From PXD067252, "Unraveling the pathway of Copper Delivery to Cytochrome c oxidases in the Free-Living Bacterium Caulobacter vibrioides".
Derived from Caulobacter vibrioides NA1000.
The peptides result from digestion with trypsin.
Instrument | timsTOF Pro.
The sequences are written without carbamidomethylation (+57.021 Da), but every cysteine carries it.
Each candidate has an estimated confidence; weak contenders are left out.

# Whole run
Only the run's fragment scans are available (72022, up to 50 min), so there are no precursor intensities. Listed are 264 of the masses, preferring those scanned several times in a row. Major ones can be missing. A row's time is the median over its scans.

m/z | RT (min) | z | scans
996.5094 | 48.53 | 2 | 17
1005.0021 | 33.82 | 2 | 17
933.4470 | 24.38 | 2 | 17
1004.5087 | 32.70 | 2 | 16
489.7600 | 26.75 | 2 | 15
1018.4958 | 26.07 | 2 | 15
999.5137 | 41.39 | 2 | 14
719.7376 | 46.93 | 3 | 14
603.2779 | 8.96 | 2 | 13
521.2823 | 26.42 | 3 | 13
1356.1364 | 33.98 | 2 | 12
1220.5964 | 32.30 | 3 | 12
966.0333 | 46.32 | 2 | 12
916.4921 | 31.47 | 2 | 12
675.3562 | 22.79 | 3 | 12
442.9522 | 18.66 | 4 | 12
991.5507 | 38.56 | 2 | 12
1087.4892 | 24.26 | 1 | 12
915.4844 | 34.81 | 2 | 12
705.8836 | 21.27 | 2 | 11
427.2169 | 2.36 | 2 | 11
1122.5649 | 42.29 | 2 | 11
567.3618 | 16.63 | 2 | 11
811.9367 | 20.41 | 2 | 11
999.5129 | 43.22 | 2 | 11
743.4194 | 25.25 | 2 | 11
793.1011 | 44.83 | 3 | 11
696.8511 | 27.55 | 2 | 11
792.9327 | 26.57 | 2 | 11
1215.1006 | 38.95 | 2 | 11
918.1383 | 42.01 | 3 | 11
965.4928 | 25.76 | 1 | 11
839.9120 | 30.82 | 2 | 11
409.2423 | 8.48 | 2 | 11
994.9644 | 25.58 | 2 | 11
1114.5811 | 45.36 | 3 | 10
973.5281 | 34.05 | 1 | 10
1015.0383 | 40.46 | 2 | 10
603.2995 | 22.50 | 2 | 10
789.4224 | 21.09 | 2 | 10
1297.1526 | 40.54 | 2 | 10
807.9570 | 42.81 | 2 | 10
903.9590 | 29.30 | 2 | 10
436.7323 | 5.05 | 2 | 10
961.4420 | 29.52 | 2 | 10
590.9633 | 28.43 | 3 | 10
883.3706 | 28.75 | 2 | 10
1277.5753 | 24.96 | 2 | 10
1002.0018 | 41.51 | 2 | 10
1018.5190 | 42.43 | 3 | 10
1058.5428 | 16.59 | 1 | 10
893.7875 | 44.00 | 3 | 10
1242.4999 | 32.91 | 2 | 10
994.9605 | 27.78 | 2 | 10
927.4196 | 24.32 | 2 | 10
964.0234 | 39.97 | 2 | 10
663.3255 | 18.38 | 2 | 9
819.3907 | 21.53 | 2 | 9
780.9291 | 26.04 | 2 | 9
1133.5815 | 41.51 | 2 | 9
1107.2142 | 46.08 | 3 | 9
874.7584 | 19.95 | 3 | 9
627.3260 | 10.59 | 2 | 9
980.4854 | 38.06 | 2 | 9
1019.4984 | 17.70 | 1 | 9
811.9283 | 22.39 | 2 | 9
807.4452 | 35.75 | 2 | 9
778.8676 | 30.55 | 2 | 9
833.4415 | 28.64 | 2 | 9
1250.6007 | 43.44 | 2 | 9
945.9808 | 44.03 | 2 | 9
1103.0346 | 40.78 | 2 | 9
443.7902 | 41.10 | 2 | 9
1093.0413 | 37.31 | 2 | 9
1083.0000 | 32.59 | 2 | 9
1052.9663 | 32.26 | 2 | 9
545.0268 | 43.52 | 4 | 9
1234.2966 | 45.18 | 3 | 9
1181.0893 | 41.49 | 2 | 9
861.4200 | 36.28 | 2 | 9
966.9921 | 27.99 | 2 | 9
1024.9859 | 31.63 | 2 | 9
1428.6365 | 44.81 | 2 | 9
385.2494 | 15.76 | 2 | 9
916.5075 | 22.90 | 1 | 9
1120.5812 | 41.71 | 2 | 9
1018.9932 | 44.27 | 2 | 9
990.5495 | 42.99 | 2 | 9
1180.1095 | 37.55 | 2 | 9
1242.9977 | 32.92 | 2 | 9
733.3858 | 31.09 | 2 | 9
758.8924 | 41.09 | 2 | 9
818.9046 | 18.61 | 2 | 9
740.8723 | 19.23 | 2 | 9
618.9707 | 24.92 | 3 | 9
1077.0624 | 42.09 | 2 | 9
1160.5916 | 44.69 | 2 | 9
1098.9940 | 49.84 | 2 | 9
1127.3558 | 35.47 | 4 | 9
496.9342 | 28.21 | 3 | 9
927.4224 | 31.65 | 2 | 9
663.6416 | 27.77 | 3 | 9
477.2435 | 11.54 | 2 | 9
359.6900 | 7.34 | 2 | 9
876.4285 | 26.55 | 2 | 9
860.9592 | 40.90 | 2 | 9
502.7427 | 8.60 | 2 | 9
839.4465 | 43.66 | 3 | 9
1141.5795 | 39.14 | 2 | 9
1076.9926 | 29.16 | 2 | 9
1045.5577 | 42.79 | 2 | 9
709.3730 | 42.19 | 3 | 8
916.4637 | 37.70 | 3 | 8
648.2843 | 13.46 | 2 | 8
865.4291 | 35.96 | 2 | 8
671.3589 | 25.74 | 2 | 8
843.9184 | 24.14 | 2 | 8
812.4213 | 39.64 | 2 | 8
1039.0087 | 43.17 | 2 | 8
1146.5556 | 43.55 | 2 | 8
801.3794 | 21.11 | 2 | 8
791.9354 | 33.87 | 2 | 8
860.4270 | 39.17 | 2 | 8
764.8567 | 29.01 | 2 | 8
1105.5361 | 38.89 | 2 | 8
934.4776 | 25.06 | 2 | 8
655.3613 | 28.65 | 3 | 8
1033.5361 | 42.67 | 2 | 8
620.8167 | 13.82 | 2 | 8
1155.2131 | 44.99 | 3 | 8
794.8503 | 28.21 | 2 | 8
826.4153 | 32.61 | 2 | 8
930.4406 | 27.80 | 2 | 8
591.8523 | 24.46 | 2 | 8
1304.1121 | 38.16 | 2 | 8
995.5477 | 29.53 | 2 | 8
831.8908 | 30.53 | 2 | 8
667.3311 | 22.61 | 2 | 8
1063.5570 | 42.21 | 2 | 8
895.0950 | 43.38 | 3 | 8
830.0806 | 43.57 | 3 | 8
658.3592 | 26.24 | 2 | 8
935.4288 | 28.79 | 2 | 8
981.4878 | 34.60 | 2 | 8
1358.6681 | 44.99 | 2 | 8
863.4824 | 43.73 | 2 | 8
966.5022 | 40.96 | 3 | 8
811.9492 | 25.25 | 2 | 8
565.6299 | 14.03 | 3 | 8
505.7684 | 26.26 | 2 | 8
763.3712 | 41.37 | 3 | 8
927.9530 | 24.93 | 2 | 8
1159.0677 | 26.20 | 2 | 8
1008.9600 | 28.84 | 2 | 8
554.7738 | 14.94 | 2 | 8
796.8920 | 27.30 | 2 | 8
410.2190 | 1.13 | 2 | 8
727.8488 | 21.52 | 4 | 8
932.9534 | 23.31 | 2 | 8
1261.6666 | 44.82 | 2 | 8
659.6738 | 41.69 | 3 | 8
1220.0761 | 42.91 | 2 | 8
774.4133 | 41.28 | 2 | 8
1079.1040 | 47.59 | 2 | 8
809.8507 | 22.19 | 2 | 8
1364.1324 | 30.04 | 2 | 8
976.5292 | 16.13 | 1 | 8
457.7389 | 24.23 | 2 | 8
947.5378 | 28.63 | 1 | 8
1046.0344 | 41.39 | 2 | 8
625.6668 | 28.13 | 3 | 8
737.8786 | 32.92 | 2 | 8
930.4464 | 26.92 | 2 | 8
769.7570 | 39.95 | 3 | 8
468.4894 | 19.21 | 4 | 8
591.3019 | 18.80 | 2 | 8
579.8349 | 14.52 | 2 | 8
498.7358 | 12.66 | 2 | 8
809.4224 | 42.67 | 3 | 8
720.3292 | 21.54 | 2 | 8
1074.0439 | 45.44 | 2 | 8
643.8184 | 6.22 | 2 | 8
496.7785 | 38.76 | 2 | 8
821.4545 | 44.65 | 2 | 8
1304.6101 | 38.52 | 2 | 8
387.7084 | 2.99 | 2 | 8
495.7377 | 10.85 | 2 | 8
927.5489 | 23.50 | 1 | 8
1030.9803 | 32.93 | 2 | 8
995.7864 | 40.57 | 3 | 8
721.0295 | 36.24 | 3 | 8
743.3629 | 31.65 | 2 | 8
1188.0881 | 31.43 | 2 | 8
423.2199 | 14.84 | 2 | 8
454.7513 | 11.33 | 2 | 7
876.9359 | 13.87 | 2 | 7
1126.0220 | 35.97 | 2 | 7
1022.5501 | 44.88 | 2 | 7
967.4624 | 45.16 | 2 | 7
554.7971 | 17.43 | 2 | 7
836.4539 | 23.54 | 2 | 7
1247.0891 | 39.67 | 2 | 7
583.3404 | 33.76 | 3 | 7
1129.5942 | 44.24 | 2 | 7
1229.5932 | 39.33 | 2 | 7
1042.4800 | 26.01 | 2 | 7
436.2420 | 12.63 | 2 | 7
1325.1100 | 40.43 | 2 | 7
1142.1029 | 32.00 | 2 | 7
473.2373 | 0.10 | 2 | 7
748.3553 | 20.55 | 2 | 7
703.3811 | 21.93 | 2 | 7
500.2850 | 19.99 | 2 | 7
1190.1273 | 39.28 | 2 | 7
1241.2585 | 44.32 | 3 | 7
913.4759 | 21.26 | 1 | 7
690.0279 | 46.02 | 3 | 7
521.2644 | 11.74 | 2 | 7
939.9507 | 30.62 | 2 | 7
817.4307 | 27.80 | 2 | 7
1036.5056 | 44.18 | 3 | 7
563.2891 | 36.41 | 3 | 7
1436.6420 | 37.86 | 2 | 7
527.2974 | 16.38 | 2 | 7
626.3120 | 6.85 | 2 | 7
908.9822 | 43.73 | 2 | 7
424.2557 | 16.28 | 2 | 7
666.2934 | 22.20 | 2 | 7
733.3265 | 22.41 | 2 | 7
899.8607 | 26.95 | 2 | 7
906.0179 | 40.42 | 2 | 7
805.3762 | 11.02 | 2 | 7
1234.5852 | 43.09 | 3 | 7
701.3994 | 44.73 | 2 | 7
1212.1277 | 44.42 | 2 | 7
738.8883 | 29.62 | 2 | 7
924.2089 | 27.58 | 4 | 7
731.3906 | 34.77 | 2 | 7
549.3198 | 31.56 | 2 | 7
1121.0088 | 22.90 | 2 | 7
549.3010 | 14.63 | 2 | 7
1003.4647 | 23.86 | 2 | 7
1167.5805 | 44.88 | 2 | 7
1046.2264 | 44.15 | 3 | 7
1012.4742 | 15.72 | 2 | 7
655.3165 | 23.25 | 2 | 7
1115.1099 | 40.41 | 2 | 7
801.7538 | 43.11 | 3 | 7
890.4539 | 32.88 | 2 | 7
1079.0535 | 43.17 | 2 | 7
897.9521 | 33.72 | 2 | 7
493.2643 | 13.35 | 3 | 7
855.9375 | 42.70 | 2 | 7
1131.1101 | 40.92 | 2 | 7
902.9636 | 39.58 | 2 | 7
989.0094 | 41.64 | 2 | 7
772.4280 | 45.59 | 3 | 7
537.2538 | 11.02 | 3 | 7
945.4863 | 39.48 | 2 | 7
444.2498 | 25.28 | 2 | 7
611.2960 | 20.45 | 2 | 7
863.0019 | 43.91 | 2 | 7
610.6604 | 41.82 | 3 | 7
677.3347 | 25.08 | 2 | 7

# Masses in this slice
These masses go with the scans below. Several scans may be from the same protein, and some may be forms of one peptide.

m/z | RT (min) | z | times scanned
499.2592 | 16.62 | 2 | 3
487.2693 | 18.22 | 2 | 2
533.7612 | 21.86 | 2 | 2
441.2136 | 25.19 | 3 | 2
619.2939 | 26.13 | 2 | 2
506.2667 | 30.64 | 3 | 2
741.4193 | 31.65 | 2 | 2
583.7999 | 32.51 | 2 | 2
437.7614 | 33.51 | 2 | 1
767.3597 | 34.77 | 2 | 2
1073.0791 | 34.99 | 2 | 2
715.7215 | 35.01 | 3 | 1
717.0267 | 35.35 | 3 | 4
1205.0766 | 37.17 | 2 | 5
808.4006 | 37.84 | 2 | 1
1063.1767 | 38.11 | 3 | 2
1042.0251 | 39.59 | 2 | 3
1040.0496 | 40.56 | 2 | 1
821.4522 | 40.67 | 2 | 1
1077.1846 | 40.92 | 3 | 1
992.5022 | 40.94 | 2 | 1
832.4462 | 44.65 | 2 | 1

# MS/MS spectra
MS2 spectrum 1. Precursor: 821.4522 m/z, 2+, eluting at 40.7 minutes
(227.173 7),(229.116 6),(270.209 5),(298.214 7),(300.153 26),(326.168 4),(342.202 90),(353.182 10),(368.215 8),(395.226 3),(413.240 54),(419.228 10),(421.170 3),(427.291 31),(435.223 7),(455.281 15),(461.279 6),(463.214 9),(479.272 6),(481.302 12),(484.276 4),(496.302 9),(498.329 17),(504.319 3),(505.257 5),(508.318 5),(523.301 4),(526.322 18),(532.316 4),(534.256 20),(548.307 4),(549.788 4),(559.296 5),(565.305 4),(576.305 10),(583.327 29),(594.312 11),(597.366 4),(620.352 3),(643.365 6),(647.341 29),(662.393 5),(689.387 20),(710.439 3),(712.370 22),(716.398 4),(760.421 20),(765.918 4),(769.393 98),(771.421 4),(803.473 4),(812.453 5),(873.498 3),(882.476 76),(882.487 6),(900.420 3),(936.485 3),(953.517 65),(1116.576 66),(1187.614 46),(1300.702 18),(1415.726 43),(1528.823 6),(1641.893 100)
First choice: LLDIAYALGESHALR
Conf.: confident, 99%
Protein: TIGR02301 family protein (CCNA_03486, A0A0H3CF25)
Peak assignments: 1641.89 prec; 769.39 y7; 342.20 b3; 882.48 y8; 1116.58 y10; 953.52 y9; 413.24 internal LDIA; 1187.61 y11; 1415.73 y13; 427.29 a4; 583.33 y5; 300.15 internal DIA; 712.37 y6; 760.42 b7; 689.39 b6; 526.32 b5; 1300.70 y12; 498.33 a5; 455.28 b4; 594.31 y11^2+; 419.23 internal IAYA; 463.21 internal DIAY; 496.30 y4; 227.17 b2; 1528.82 y14; 479.27 y4-17; 229.12 internal LD; 812.45 prec-18^2+; 508.32 b5-18; 549.79 y10-18^2+; 873.50 b8; 936.49 y9-17

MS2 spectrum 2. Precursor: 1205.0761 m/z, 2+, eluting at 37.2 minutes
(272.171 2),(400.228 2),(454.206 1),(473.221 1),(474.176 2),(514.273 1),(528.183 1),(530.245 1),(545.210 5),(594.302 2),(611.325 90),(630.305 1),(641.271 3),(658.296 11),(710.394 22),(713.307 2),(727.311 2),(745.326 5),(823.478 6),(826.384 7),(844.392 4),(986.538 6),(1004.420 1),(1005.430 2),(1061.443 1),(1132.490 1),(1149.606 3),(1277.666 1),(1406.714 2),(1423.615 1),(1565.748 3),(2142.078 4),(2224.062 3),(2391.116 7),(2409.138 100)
First choice: NAQCAISVCGAQYYIVPNQPR
Conf.: confident, 99%
Protein: TonB-dependent receptor (CCNA_03227, A0A0H3CB54)
Peak assignments: 2409.14 prec; 611.33 y5; 710.39 y6; 658.30 b6; 826.38 b8-18; 986.54 y8; 823.48 y7; 545.21 b5; 745.33 b7; 844.39 b8; 1149.61 y9; 641.27 b6-17; 2224.06 y19; 1565.75 y13; 400.23 y3; 727.31 b7-18; 272.17 y2; 594.30 y5-17; 474.18 b4; 514.27 y4; 1277.67 y10; 1423.62 b13; 630.31 a6; 1061.44 b10; 1132.49 b11; 528.18 b5-17; 1004.42 b9

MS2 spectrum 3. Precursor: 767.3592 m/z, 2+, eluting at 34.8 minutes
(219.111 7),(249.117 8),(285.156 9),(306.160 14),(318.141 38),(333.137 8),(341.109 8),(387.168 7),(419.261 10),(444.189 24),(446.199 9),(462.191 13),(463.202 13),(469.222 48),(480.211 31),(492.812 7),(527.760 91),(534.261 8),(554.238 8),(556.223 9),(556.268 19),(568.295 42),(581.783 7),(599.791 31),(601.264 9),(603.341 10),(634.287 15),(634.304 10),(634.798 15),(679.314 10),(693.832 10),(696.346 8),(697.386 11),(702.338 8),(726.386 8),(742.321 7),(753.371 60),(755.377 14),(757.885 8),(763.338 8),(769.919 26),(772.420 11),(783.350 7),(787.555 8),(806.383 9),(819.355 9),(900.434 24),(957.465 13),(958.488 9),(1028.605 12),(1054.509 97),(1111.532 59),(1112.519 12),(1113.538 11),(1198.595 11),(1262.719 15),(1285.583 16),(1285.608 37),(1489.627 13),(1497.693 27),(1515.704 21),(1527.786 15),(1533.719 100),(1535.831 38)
First choice: FTSSGPGFGQVYMR
Conf.: confident, 99%
Protein: TonB-dependent receptor (CCNA_03227, A0A0H3CB54)
Peak assignments: 1533.72 prec; 1054.51 y9; 527.76 y9^2+; 753.37 y6; 1111.53 y10; 469.22 y3; 568.30 y4; 318.14 b3-18; 1285.61 y12; 599.79 y11^2+; 480.21 b5; 900.43 y7; 556.27 y10^2+; 634.80 y12-17^2+; 634.29 b7; 306.16 y2; 462.19 b5-18; 957.47 y8; 679.31 y5-17; 693.83 y13^2+; 634.30 y12-18^2+; 285.16 internal GQV; 696.35 y5; 763.34 b8-18

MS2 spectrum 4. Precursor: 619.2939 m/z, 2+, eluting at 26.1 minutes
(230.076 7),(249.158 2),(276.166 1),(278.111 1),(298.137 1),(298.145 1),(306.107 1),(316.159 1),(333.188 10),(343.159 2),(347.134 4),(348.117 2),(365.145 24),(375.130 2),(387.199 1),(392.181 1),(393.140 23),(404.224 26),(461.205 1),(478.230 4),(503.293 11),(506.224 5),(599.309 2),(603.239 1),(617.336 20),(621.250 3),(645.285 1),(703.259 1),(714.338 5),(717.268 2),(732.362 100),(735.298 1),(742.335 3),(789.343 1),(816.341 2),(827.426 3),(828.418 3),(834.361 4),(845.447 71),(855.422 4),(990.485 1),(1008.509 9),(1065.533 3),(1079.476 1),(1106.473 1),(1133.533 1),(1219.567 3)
First choice: DGGYIDNVAGTR
Conf.: confident, 99%
Protein: TonB-dependent receptor (CCNA_03227, A0A0H3CB54)
Peak assignments: 732.36 y7; 845.45 y8; 404.22 y4; 365.15 a4; 393.14 b4; 617.34 y6; 503.29 y5; 333.19 y3; 1008.51 y9; 230.08 b3; 506.22 b5; 478.23 a5; 834.36 b8; 1065.53 y10; 828.42 y8-17; 621.25 b6; 343.16 internal IDN; 375.13 b4-18; 387.20 y4-17; 603.24 b6-18; 735.30 b7; 278.11 internal GGY; 392.18 internal YID; 316.16 y3-17; 276.17 y2

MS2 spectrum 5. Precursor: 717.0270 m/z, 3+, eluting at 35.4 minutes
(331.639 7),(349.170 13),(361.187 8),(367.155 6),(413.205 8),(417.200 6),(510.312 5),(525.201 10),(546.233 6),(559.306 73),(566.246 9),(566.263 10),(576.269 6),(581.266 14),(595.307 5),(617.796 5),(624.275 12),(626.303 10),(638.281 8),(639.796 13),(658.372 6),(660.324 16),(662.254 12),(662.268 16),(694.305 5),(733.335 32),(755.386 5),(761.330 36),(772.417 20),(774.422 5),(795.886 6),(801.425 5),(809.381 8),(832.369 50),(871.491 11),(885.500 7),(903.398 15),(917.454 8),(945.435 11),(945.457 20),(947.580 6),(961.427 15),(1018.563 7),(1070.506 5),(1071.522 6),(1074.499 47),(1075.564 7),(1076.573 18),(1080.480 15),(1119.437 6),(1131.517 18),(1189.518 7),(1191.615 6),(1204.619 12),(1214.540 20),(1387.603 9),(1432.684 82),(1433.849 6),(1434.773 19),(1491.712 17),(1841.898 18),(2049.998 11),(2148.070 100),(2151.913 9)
First choice: VAHGDSGHALEGFVNVPLSDK
Conf.: confident, 99%
Protein: TonB-dependent receptor (CCNA_03227, A0A0H3CB54)
Peak assignments: 559.31 y5; 832.37 b9; 1074.50 b11; 761.33 b8; 733.34 a8; 772.42 y7; 945.46 b10; 1841.90 y18; 1131.52 b12; 1491.71 b15; 660.32 y19^3+; 639.80 b13^2+; 349.17 y3; 624.28 b7; 1204.62 y11; 871.49 y8; 2050.00 y20; 566.26 b12^2+; 361.19 internal FVN; 413.21 internal PLSD; 917.45 a10; 1075.56 y10; 1018.56 y9; 658.37 y6; 795.89 b16^2+; 755.39 y7-17

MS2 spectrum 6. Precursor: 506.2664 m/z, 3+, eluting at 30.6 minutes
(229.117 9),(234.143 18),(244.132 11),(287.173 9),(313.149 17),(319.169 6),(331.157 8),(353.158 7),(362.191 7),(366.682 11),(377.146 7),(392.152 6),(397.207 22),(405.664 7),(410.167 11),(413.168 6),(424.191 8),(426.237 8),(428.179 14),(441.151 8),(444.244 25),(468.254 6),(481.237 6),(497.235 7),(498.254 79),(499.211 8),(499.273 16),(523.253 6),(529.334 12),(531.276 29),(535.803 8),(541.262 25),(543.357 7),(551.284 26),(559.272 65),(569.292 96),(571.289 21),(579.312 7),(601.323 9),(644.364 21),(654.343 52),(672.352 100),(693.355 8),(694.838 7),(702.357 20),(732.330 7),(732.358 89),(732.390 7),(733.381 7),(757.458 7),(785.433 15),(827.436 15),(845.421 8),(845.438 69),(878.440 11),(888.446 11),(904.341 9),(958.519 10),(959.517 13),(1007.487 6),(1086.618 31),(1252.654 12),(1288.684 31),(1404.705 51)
First choice: LDSDKLIYATYSK
Conf.: confident, 99%
Protein: TonB-dependent receptor (CCNA_03227, A0A0H3CB54)
Peak assignments: 672.35 b6; 569.29 y5; 732.36 y6; 498.25 y4; 845.44 y7; 559.27 b5; 654.34 b6-18; 1086.62 y9; 1288.68 y11; 531.28 a5; 551.28 y5-18; 541.26 b5-18; 444.24 internal SDKL; 397.21 y3; 644.36 a6; 702.36 y12^2+; 234.14 y2; 785.43 b7; 827.44 y7-18; 366.68 y6^2+; 958.52 y8; 601.32 y10^2+; 229.12 b2; 693.36 y12-18^2+; 481.24 y4-17; 413.17 b4-18

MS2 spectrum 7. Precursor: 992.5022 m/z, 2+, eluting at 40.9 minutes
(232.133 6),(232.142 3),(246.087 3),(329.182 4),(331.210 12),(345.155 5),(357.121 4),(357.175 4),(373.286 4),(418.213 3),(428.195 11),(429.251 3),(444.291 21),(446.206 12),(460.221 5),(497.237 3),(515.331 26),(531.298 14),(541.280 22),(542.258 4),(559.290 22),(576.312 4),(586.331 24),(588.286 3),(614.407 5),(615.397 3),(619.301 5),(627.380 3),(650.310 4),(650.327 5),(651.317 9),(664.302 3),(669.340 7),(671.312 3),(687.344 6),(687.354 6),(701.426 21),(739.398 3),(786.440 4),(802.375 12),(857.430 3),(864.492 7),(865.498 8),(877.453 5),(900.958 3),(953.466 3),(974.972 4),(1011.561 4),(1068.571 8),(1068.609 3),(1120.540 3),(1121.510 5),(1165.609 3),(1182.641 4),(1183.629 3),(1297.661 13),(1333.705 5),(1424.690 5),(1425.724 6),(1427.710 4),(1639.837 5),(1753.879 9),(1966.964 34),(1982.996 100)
First choice: VMNTLQDNGFYSVALVGR
Conf.: confident, 99%
Protein: TonB accessory protein exbD (exbD, A0A0H3C9Q8)
Peak assignments: 515.33 y5; 541.28 b5-18; 559.29 b5; 444.29 y4; 701.43 y7; 531.30 a5; 1297.66 y12; 331.21 y3; 802.38 b7; 446.21 b4; 428.20 b4-18; 1753.88 y16; 1068.57 y10; 864.49 y8; 669.34 b6-18; 687.35 b6; 1425.72 y13; 460.22 internal MNTL; 1639.84 y15; 877.45 y16^2+; 345.16 b3; 614.41 y6; 329.18 internal NTL; 542.26 b5-17; 357.18 internal LQD; 1011.56 y9; 1182.64 y11; 418.21 a4; 232.14 y2; 497.24 internal FYSV; 1165.61 y11-17

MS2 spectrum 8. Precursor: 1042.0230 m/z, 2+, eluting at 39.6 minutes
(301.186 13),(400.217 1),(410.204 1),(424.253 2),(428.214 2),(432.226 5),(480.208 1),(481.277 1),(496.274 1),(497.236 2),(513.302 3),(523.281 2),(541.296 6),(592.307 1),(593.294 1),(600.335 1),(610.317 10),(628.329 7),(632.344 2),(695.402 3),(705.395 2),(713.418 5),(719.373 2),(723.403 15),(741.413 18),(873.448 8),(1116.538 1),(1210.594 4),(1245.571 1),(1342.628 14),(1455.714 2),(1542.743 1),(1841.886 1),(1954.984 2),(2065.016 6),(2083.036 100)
First choice: AGLGELSLPENEPGSSIMPGK
Conf.: confident, 99%
Protein: Fumarate hydratase class II (fumC, Q9A6I5)
Peak assignments: 2083.04 prec; 741.41 b8; 723.40 b8-18; 1342.63 y13; 301.19 y3; 610.32 b7-18; 873.45 y9; 628.33 b7; 541.30 b6; 432.23 y4; 713.42 a8; 1210.59 b12; 513.30 a6; 632.34 y6; 1455.71 y14; 523.28 b6-18; 428.21 b5; 1954.98 y19; 719.37 y7; 1841.89 y18; 1245.57 y12; 410.20 b5-18; 1116.54 y11; 600.34 a7; 400.22 a5; 1542.74 y15

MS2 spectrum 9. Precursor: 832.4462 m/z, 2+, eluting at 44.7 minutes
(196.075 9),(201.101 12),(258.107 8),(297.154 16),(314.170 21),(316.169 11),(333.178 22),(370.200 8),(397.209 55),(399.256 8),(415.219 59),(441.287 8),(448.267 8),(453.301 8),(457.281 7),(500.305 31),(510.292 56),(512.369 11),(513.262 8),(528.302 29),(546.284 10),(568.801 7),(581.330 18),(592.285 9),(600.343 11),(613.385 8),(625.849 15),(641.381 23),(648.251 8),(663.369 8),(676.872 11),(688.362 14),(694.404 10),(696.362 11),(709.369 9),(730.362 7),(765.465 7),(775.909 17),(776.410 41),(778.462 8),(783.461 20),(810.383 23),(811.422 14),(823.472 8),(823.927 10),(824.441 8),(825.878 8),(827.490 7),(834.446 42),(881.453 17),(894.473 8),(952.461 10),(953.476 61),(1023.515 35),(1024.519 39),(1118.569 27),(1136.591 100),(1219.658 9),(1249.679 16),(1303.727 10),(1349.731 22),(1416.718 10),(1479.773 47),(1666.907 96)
First choice: IAETIIAAANEVIEGK with a sodium ion in place of a proton (+21.982 Da) (unlocalised)
Conf.: fairly confident, 90%
Protein: Fumarate hydratase class II (fumC, Q9A6I5)
Peak assignments: 1136.59 y11; 415.22 b4; 510.29 b5-18; 397.21 b4-18; 1479.77 y14; 1024.52 y10 13C; 1023.52 y10; 500.31 a5; 528.30 b5; 1118.57 y11-18; 641.38 b6; 810.38 y7; 333.18 y3; 314.17 b3; 783.46 b8; 775.91 y15^2+; 1249.68 y12; 696.36 y6; 952.46 y9; 694.40 b7-18; 823.93 prec-17^2+; 765.47 b8-18; 568.80 y11^2+

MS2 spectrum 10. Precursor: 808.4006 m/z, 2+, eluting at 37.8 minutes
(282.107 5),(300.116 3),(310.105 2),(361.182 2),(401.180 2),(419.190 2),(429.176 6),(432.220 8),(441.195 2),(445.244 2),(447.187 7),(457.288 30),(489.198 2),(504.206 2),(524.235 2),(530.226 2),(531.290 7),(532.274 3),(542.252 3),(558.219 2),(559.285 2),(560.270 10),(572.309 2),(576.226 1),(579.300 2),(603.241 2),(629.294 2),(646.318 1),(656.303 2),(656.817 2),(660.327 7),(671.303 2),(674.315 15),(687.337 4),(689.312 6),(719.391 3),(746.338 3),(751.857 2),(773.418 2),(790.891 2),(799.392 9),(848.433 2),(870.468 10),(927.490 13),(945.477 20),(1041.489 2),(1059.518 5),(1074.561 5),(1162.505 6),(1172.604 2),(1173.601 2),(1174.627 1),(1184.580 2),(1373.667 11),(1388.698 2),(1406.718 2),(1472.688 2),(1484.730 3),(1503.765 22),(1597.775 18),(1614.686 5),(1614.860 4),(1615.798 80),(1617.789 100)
First choice: IETDT[Dehydrated]FGPIEVAADR
Conf.: tentative, 60%
Could also be: IET[Dehydrated]DTFGPIEVAADR [doubtful, 20%]; IETD[Dehydrated]TFGPIEVAADR [doubtful, 10%]
Protein: Fumarate hydratase class II (fumC, Q9A6I5)
Peak assignments for the first candidate: 1615.80 prec; 927.49 y9; 1373.67 y13; 870.47 y8; 799.39 prec-18^2+; 432.22 y4; 660.33 y6; 531.29 y5; 447.19 internal TDT[Dehydrated]F; 689.31 b6; 282.11 internal TDT[Dehydrated]-18; 1074.56 y10; 687.34 y13^2+; 746.34 b7; 300.12 internal TDT[Dehydrated]; 542.25 b5; 671.30 b6-18; 524.24 b5-18; 441.20 b4-18; 773.42 y7; 1184.58 b11; 751.86 y14^2+; 361.18 y3; 579.30 y11^2+

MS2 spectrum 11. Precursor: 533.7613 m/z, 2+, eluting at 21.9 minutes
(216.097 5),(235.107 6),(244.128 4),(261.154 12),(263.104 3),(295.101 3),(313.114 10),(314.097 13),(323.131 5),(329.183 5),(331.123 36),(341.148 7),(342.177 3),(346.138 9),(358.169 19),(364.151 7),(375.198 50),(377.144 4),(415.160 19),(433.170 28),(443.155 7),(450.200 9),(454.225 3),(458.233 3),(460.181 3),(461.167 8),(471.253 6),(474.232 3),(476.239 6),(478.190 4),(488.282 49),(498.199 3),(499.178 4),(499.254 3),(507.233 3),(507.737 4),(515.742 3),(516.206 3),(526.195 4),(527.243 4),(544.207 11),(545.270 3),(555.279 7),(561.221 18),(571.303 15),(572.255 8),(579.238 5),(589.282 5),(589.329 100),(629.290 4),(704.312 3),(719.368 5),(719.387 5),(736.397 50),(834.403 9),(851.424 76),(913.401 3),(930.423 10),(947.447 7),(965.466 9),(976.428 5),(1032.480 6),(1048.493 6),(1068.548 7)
First choice: TNDFTINNK
Conf.: confident, 99%
Protein: TonB-dependent receptor (CCNA_03227, A0A0H3CB54)
Peak assignments: 589.33 y5; 851.42 y7; 736.40 y6; 375.20 y3; 488.28 y4; 331.12 b3; 358.17 y3-17; 314.10 b3-17; 261.15 y2; 313.11 b3-18; 450.20 a4; 346.14 internal DFT-18; 965.47 y8; 834.40 y7-17; 461.17 b4-17; 947.45 y8-18; 364.15 internal DFT; 235.11 internal DF-28; 471.25 y4-17; 579.24 b5; 719.37 y6-17; 216.10 b2; 329.18 internal TIN; 478.19 b4; 377.14 internal NDF; 244.13 y2-17; 460.18 b4-18; 263.10 internal DF; 342.18 internal INN; 474.23 y8-18^2+

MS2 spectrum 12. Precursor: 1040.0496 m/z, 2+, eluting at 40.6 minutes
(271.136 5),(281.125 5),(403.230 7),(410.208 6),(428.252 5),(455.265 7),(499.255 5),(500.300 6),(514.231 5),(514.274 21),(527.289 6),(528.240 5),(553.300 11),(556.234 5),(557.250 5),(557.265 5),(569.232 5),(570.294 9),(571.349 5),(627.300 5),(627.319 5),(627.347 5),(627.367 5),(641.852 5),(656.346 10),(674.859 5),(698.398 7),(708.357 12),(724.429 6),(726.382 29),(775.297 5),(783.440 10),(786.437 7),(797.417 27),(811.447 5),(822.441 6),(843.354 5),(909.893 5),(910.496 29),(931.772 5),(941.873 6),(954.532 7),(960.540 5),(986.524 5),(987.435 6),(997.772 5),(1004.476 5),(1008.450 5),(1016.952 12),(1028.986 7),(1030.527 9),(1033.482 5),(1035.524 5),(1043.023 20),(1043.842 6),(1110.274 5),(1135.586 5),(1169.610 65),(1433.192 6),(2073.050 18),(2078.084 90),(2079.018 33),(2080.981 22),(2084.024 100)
First choice: VAVDAAQAALPTWSALGPNAR
Conf.: fairly confident, 90%
Protein: Aldehyde dehydrogenase (CCNA_02485, A0A0H3C9W8)
Peak assignments: 1169.61 y11; 726.38 b8; 910.50 b10; 797.42 b9; 514.27 y5; 656.35 internal PTWSAL; 698.40 y7; 527.29 b6; 627.37 y6; 641.85 y12^2+

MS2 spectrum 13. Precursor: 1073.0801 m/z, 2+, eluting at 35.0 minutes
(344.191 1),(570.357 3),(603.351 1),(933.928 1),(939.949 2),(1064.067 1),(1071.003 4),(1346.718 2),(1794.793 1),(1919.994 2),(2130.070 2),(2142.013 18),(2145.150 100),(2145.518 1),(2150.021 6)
First choice: IITNKPSTAGFAAGVDVELNK
Conf.: tentative, 60%
Could also be: anything else [tentative, 40%]
Protein: TonB-dependent receptor (CCNA_03227, A0A0H3CB54), if the peptide is right
Peak assignments: 2145.15 prec; 570.36 b5; 1064.07 prec-18^2+

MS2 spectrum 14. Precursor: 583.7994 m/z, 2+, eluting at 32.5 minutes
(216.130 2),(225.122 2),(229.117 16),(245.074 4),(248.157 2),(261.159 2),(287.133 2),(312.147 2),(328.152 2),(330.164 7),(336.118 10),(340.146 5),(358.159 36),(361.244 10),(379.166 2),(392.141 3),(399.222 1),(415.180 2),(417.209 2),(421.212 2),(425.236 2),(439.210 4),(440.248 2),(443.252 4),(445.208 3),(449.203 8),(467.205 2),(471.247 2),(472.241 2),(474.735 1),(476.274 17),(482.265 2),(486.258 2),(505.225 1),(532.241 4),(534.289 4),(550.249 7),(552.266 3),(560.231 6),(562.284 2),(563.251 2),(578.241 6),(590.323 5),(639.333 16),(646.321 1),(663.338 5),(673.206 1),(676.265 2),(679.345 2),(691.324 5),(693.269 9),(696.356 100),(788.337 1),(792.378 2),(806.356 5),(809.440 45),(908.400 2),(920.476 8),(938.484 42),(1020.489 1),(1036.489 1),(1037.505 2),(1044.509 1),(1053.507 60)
First choice: IDELGYDITK
Conf.: confident, 99%
Protein: TonB accessory protein exbD (exbD, A0A0H3C9Q8)
Peak assignments: 696.36 y6; 1053.51 y9; 809.44 y7; 938.48 y8; 358.16 b3; 476.27 y4; 229.12 b2; 639.33 y5; 361.24 y3; 336.12 internal GYD; 920.48 y8-18; 449.20 internal LGYD; 330.16 a3; 691.32 b6; 340.15 b3-18; 663.34 a6; 806.36 b7; 443.25 a4; 245.07 internal DE; 415.18 internal DELG; 248.16 y2; 471.25 b4; 1036.49 y9-17; 1020.49 b9; 788.34 b7-18

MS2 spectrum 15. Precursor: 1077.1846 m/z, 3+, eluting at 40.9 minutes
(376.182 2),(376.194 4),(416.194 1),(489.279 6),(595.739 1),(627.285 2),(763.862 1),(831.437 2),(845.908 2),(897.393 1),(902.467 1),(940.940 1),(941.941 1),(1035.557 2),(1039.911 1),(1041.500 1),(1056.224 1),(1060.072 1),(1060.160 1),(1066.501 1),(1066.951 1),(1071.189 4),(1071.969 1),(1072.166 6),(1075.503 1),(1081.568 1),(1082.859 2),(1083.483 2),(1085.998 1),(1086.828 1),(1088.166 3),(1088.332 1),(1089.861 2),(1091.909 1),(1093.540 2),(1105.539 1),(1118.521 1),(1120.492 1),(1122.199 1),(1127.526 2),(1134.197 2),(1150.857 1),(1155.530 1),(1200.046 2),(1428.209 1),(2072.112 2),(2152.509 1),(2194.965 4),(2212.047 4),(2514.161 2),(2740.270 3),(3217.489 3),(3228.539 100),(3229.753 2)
First choice: LNDHFPLVVWQTGSGTQSNMN[Deamidated]ANEVISNR
Conf.: doubtful, 35%
Could also be: LNDHFPLVVWQTGSGTQSNMNANEVISNR with an M+1 precursor [doubtful, 25%]; LNDHFPLVVWQTGSGTQSN[Deamidated]MNANEVISNR [doubtful, 10%]; LNDHFPLVVWQ[Deamidated]TGSGTQSNMNANEVISNR [doubtful, 10%]; anything else [doubtful, 20%]
Protein: Fumarate hydratase class II (fumC, Q9A6I5), if the peptide is right
Peak assignments for the first candidate: 489.28 y4; 2194.97 y20; 1071.19 prec-18^3+; 376.19 y3; 831.44 y7; 627.29 b5; 1035.56 b9; 1200.05 b22^2+; 1041.50 b19^2+; 902.47 y8; 940.94 y18^2+; 1155.53 b21-18^2+

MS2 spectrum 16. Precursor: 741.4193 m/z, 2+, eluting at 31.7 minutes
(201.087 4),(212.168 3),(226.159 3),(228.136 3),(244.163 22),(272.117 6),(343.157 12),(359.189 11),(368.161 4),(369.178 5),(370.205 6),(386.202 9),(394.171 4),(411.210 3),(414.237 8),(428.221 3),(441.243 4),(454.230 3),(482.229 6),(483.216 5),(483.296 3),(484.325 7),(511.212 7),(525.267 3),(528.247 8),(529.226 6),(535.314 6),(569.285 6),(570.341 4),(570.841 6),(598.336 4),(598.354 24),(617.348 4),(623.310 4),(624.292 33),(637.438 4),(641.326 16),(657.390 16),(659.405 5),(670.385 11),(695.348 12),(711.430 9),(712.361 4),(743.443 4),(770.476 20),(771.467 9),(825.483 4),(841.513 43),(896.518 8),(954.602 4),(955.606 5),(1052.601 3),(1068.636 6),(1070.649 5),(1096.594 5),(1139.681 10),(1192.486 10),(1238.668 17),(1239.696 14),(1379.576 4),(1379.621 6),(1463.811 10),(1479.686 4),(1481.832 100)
First choice: AAAEANLALGKLDPK
Conf.: confident, 99%
Protein: Fumarate hydratase class II (fumC, Q9A6I5)
Peak assignments: 1481.83 prec; 841.51 y8; 624.29 b7-17; 244.16 y2; 770.48 y7; 1238.67 b13; 641.33 b7; 657.39 y6; 695.35 b8-17; 343.16 b4; 670.39 y13^2+; 359.19 y3; 1139.68 y11; 414.24 internal GKLD; 528.25 b6; 511.21 b6-17; 370.21 internal ANLA; 1068.64 y10; 201.09 internal AE; 570.34 y11^2+; 623.31 b7-18; 712.36 b8; 954.60 y9; 228.14 internal NL

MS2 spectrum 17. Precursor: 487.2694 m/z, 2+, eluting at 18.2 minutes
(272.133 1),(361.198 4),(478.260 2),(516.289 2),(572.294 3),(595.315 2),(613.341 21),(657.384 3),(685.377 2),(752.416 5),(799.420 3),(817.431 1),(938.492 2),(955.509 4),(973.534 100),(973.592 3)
First choice: GFRPGGINR
Conf.: confident, 99%
Protein: TonB-dependent receptor (CCNA_03227, A0A0H3CB54)
Peak assignments: 973.53 prec; 613.34 y6; 752.42 y7-17; 361.20 b3; 657.38 a7; 572.29 b6; 799.42 b8; 685.38 b7; 516.29 y5; 478.26 prec-18^2+; 272.13 y2-17

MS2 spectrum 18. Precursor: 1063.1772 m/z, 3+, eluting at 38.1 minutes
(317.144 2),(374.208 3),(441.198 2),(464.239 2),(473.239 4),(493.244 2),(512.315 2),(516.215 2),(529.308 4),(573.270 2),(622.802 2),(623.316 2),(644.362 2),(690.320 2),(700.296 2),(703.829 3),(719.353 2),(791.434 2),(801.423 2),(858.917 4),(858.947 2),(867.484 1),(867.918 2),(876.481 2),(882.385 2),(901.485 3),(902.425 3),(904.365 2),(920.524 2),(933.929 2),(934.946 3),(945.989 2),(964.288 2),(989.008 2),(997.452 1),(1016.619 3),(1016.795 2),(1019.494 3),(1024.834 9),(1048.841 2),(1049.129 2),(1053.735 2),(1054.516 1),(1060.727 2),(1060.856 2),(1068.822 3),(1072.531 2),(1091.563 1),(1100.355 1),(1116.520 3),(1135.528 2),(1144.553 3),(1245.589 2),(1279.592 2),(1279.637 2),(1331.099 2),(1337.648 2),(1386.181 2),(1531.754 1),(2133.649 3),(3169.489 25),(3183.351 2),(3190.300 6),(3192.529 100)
First choice: N[Deamidated]GTTLREEAVGGGYLTNEEFEQYVRPEK
Conf.: tentative, 55%
Could also be: anything else [tentative, 45%]
Protein: Fumarate hydratase class II (fumC, Q9A6I5), if the peptide is right
Peak assignments: 1024.83 y27^3+; 529.31 y4; 858.92 b17-18^2+; 703.83 b14^2+; 901.49 y7-18; 902.43 b8; 1072.53 b10; 791.43 y6; 867.92 b17^2+; 1054.52 b10-18

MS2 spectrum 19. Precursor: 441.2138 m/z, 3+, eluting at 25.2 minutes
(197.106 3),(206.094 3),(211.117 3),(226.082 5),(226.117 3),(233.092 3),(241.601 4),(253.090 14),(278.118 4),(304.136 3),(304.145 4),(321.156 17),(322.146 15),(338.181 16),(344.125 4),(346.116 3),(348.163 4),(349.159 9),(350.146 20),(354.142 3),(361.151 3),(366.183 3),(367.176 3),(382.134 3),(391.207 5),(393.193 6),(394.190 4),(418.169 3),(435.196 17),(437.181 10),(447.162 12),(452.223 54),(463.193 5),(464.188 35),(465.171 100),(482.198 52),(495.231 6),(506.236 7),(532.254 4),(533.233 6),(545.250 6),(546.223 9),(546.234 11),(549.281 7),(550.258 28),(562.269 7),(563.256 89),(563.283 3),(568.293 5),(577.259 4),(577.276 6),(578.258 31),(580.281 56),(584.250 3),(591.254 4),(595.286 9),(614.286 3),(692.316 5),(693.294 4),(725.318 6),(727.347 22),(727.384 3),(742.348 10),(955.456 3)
First choice: QTHDIFQNYR
Conf.: confident, 99%
Protein: TonB-dependent receptor (CCNA_03227, A0A0H3CB54)
Peak assignments: 465.17 b4-17; 563.26 y4-17; 580.28 y4; 452.22 y3; 482.20 b4; 464.19 b4-18; 578.26 b5-17; 727.35 y5; 350.15 b3-17; 435.20 y3-17; 321.16 y2-17; 338.18 y2; 253.09 internal HD; 742.35 b6; 349.16 b3-18; 595.29 b5; 562.27 y4-18; 577.28 b5-18; 725.32 b6-17; 241.60 b4^2+; 354.14 internal THD; 233.09 b4-17^2+; 955.46 y7; 367.18 b3

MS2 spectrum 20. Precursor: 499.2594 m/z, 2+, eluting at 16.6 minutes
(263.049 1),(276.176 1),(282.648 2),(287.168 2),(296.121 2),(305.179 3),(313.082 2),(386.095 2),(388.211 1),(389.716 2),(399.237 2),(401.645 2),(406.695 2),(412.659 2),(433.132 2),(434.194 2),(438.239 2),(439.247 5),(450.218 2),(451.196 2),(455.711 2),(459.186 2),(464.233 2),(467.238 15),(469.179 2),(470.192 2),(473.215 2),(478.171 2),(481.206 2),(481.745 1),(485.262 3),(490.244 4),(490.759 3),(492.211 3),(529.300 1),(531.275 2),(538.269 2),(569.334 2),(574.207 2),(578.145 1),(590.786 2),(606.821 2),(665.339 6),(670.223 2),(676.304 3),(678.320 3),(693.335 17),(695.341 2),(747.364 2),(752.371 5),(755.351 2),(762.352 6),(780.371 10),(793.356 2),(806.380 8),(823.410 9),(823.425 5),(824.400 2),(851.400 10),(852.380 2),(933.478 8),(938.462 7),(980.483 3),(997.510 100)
First choice: RFYPESAK
Conf.: fairly confident, 95%
Protein: TonB-dependent receptor (CCNA_03227, A0A0H3CB54)
Peak assignments: 997.51 prec; 693.34 b5; 467.24 b3; 780.37 b6; 851.40 b7; 823.41 a7; 762.35 b6-18; 665.34 a5; 439.25 a3; 752.37 a6; 490.24 prec-18^2+; 305.18 y3; 676.30 b5-17; 531.28 y5; 450.22 b3-17; 282.65 b4^2+; 287.17 y3-18

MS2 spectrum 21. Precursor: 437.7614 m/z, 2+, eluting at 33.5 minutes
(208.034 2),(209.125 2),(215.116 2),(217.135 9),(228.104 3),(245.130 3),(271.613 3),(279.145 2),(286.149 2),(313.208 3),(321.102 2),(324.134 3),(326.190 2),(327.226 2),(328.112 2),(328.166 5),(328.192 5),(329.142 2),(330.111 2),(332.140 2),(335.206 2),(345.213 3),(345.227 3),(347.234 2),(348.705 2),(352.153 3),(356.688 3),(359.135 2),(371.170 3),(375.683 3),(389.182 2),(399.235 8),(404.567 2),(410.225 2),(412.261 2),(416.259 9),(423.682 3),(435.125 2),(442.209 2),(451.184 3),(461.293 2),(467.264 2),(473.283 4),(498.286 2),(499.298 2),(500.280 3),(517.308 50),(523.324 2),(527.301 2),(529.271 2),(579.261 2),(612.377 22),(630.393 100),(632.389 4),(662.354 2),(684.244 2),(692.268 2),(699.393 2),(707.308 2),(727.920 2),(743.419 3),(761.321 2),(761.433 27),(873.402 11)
First choice: LMLTAGIR
Conf.: confident, 99%
Protein: TonB-dependent receptor (CCNA_03227, A0A0H3CB54)
Peak assignments: 630.39 y6; 517.31 y5; 761.43 y7; 612.38 y6-18; 416.26 y4; 217.14 a2; 399.24 y4-17; 328.19 y3-17; 500.28 y5-17; 743.42 y7-18; 345.23 y3; 245.13 b2; 499.30 y5-18

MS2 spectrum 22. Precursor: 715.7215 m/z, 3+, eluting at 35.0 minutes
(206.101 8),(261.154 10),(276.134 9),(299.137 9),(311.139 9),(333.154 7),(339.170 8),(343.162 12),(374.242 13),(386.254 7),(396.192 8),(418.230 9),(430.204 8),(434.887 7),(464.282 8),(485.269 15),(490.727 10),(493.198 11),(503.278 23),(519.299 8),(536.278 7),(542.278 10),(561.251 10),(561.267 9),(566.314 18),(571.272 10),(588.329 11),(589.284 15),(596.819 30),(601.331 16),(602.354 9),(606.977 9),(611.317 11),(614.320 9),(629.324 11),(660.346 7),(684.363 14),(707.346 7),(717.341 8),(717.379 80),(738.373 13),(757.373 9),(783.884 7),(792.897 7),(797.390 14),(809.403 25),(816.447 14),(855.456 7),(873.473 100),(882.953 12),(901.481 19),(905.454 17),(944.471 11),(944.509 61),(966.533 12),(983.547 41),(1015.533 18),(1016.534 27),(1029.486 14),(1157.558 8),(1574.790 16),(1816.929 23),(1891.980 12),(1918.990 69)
First choice: IITNKPSTAGFAAGVDVELNK
Conf.: confident, 99%
Protein: TonB-dependent receptor (CCNA_03227, A0A0H3CB54)
Peak assignments: 873.47 y8; 717.38 y6; 1918.99 y19; 944.51 y9; 983.55 b10; 1016.53 y20^2+; 503.28 y4; 1015.53 y10; 601.33 b12^2+; 485.27 y4-18; 816.45 y7; 374.24 y3; 343.16 internal AGVD; 966.53 b10-17; 261.15 y2; 561.27 internal PSTAGF; 276.13 internal AGF; 602.35 y5; 855.46 y8-18

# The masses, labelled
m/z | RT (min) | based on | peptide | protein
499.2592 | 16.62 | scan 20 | RFYPESAK | TonB-dependent receptor (A0A0H3CB54)
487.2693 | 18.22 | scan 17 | GFRPGGINR | TonB-dependent receptor (A0A0H3CB54)
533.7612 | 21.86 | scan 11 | TNDFTINNK | TonB-dependent receptor (A0A0H3CB54)
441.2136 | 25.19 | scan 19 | QTHDIFQNYR | TonB-dependent receptor (A0A0H3CB54)
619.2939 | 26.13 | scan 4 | DGGYIDNVAGTR | TonB-dependent receptor (A0A0H3CB54)
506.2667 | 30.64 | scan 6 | LDSDKLIYATYSK | TonB-dependent receptor (A0A0H3CB54)
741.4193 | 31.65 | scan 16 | AAAEANLALGKLDPK | fumC
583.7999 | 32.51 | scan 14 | IDELGYDITK | exbD
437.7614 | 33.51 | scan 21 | LMLTAGIR | TonB-dependent receptor (A0A0H3CB54)
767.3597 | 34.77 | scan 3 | FTSSGPGFGQVYMR | TonB-dependent receptor (A0A0H3CB54)
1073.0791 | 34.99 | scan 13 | IITNKPSTAGFAAGVDVELNK (uncertain) | TonB-dependent receptor (A0A0H3CB54), if the peptide is right
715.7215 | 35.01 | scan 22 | IITNKPSTAGFAAGVDVELNK | TonB-dependent receptor (A0A0H3CB54)
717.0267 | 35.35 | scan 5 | VAHGDSGHALEGFVNVPLSDK | TonB-dependent receptor (A0A0H3CB54)
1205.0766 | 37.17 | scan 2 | NAQCAISVCGAQYYIVPNQPR | TonB-dependent receptor (A0A0H3CB54)
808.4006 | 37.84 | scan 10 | IETDT[Dehydrated]FGPIEVAADR (site uncertain) | fumC
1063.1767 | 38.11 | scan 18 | N[Deamidated]GTTLREEAVGGGYLTNEEFEQYVRPEK (uncertain) | fumC, if the peptide is right
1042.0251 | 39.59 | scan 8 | AGLGELSLPENEPGSSIMPGK | fumC
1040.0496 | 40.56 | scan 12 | VAVDAAQAALPTWSALGPNAR | Aldehyde dehydrogenase (A0A0H3C9W8)
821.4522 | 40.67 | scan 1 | LLDIAYALGESHALR | TIGR02301 family protein (A0A0H3CF25)
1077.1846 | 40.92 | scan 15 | LNDHFPLVVWQTGSGTQSNMN[Deamidated]ANEVISNR (only a guess) | fumC, if the peptide is right
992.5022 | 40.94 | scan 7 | VMNTLQDNGFYSVALVGR | exbD
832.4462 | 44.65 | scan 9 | IAETIIAAANEVIEGK with a sodium ion in place of a proton (+21.982 Da) (unlocalised) | fumC

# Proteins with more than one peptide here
- Scans 2, 3, 4, 5, 6, 11, 17, 19, 20, 21 and 22: 11 peptides of TonB-dependent receptor (CCNA_03227, A0A0H3CB54). These scans cover residues 89-102, 167-208, 220-231, 241-249, 306-313, 413-422, 465-472, 531-552 and 766-786 of its 796 residues. Scan 13 may belong here too.
- Scans 7 and 14: 2 peptides of TonB accessory protein exbD (exbD, A0A0H3C9Q8). These scans cover residues 86-95 and 123-140 of its 144 residues.
- Scans 8, 9, 10 and 16: 4 peptides of Fumarate hydratase class II (fumC, Q9A6I5). These scans cover residues 6-20, 54-84 and 304-324 of its 463 residues. Scans 15 and 18 may belong here too.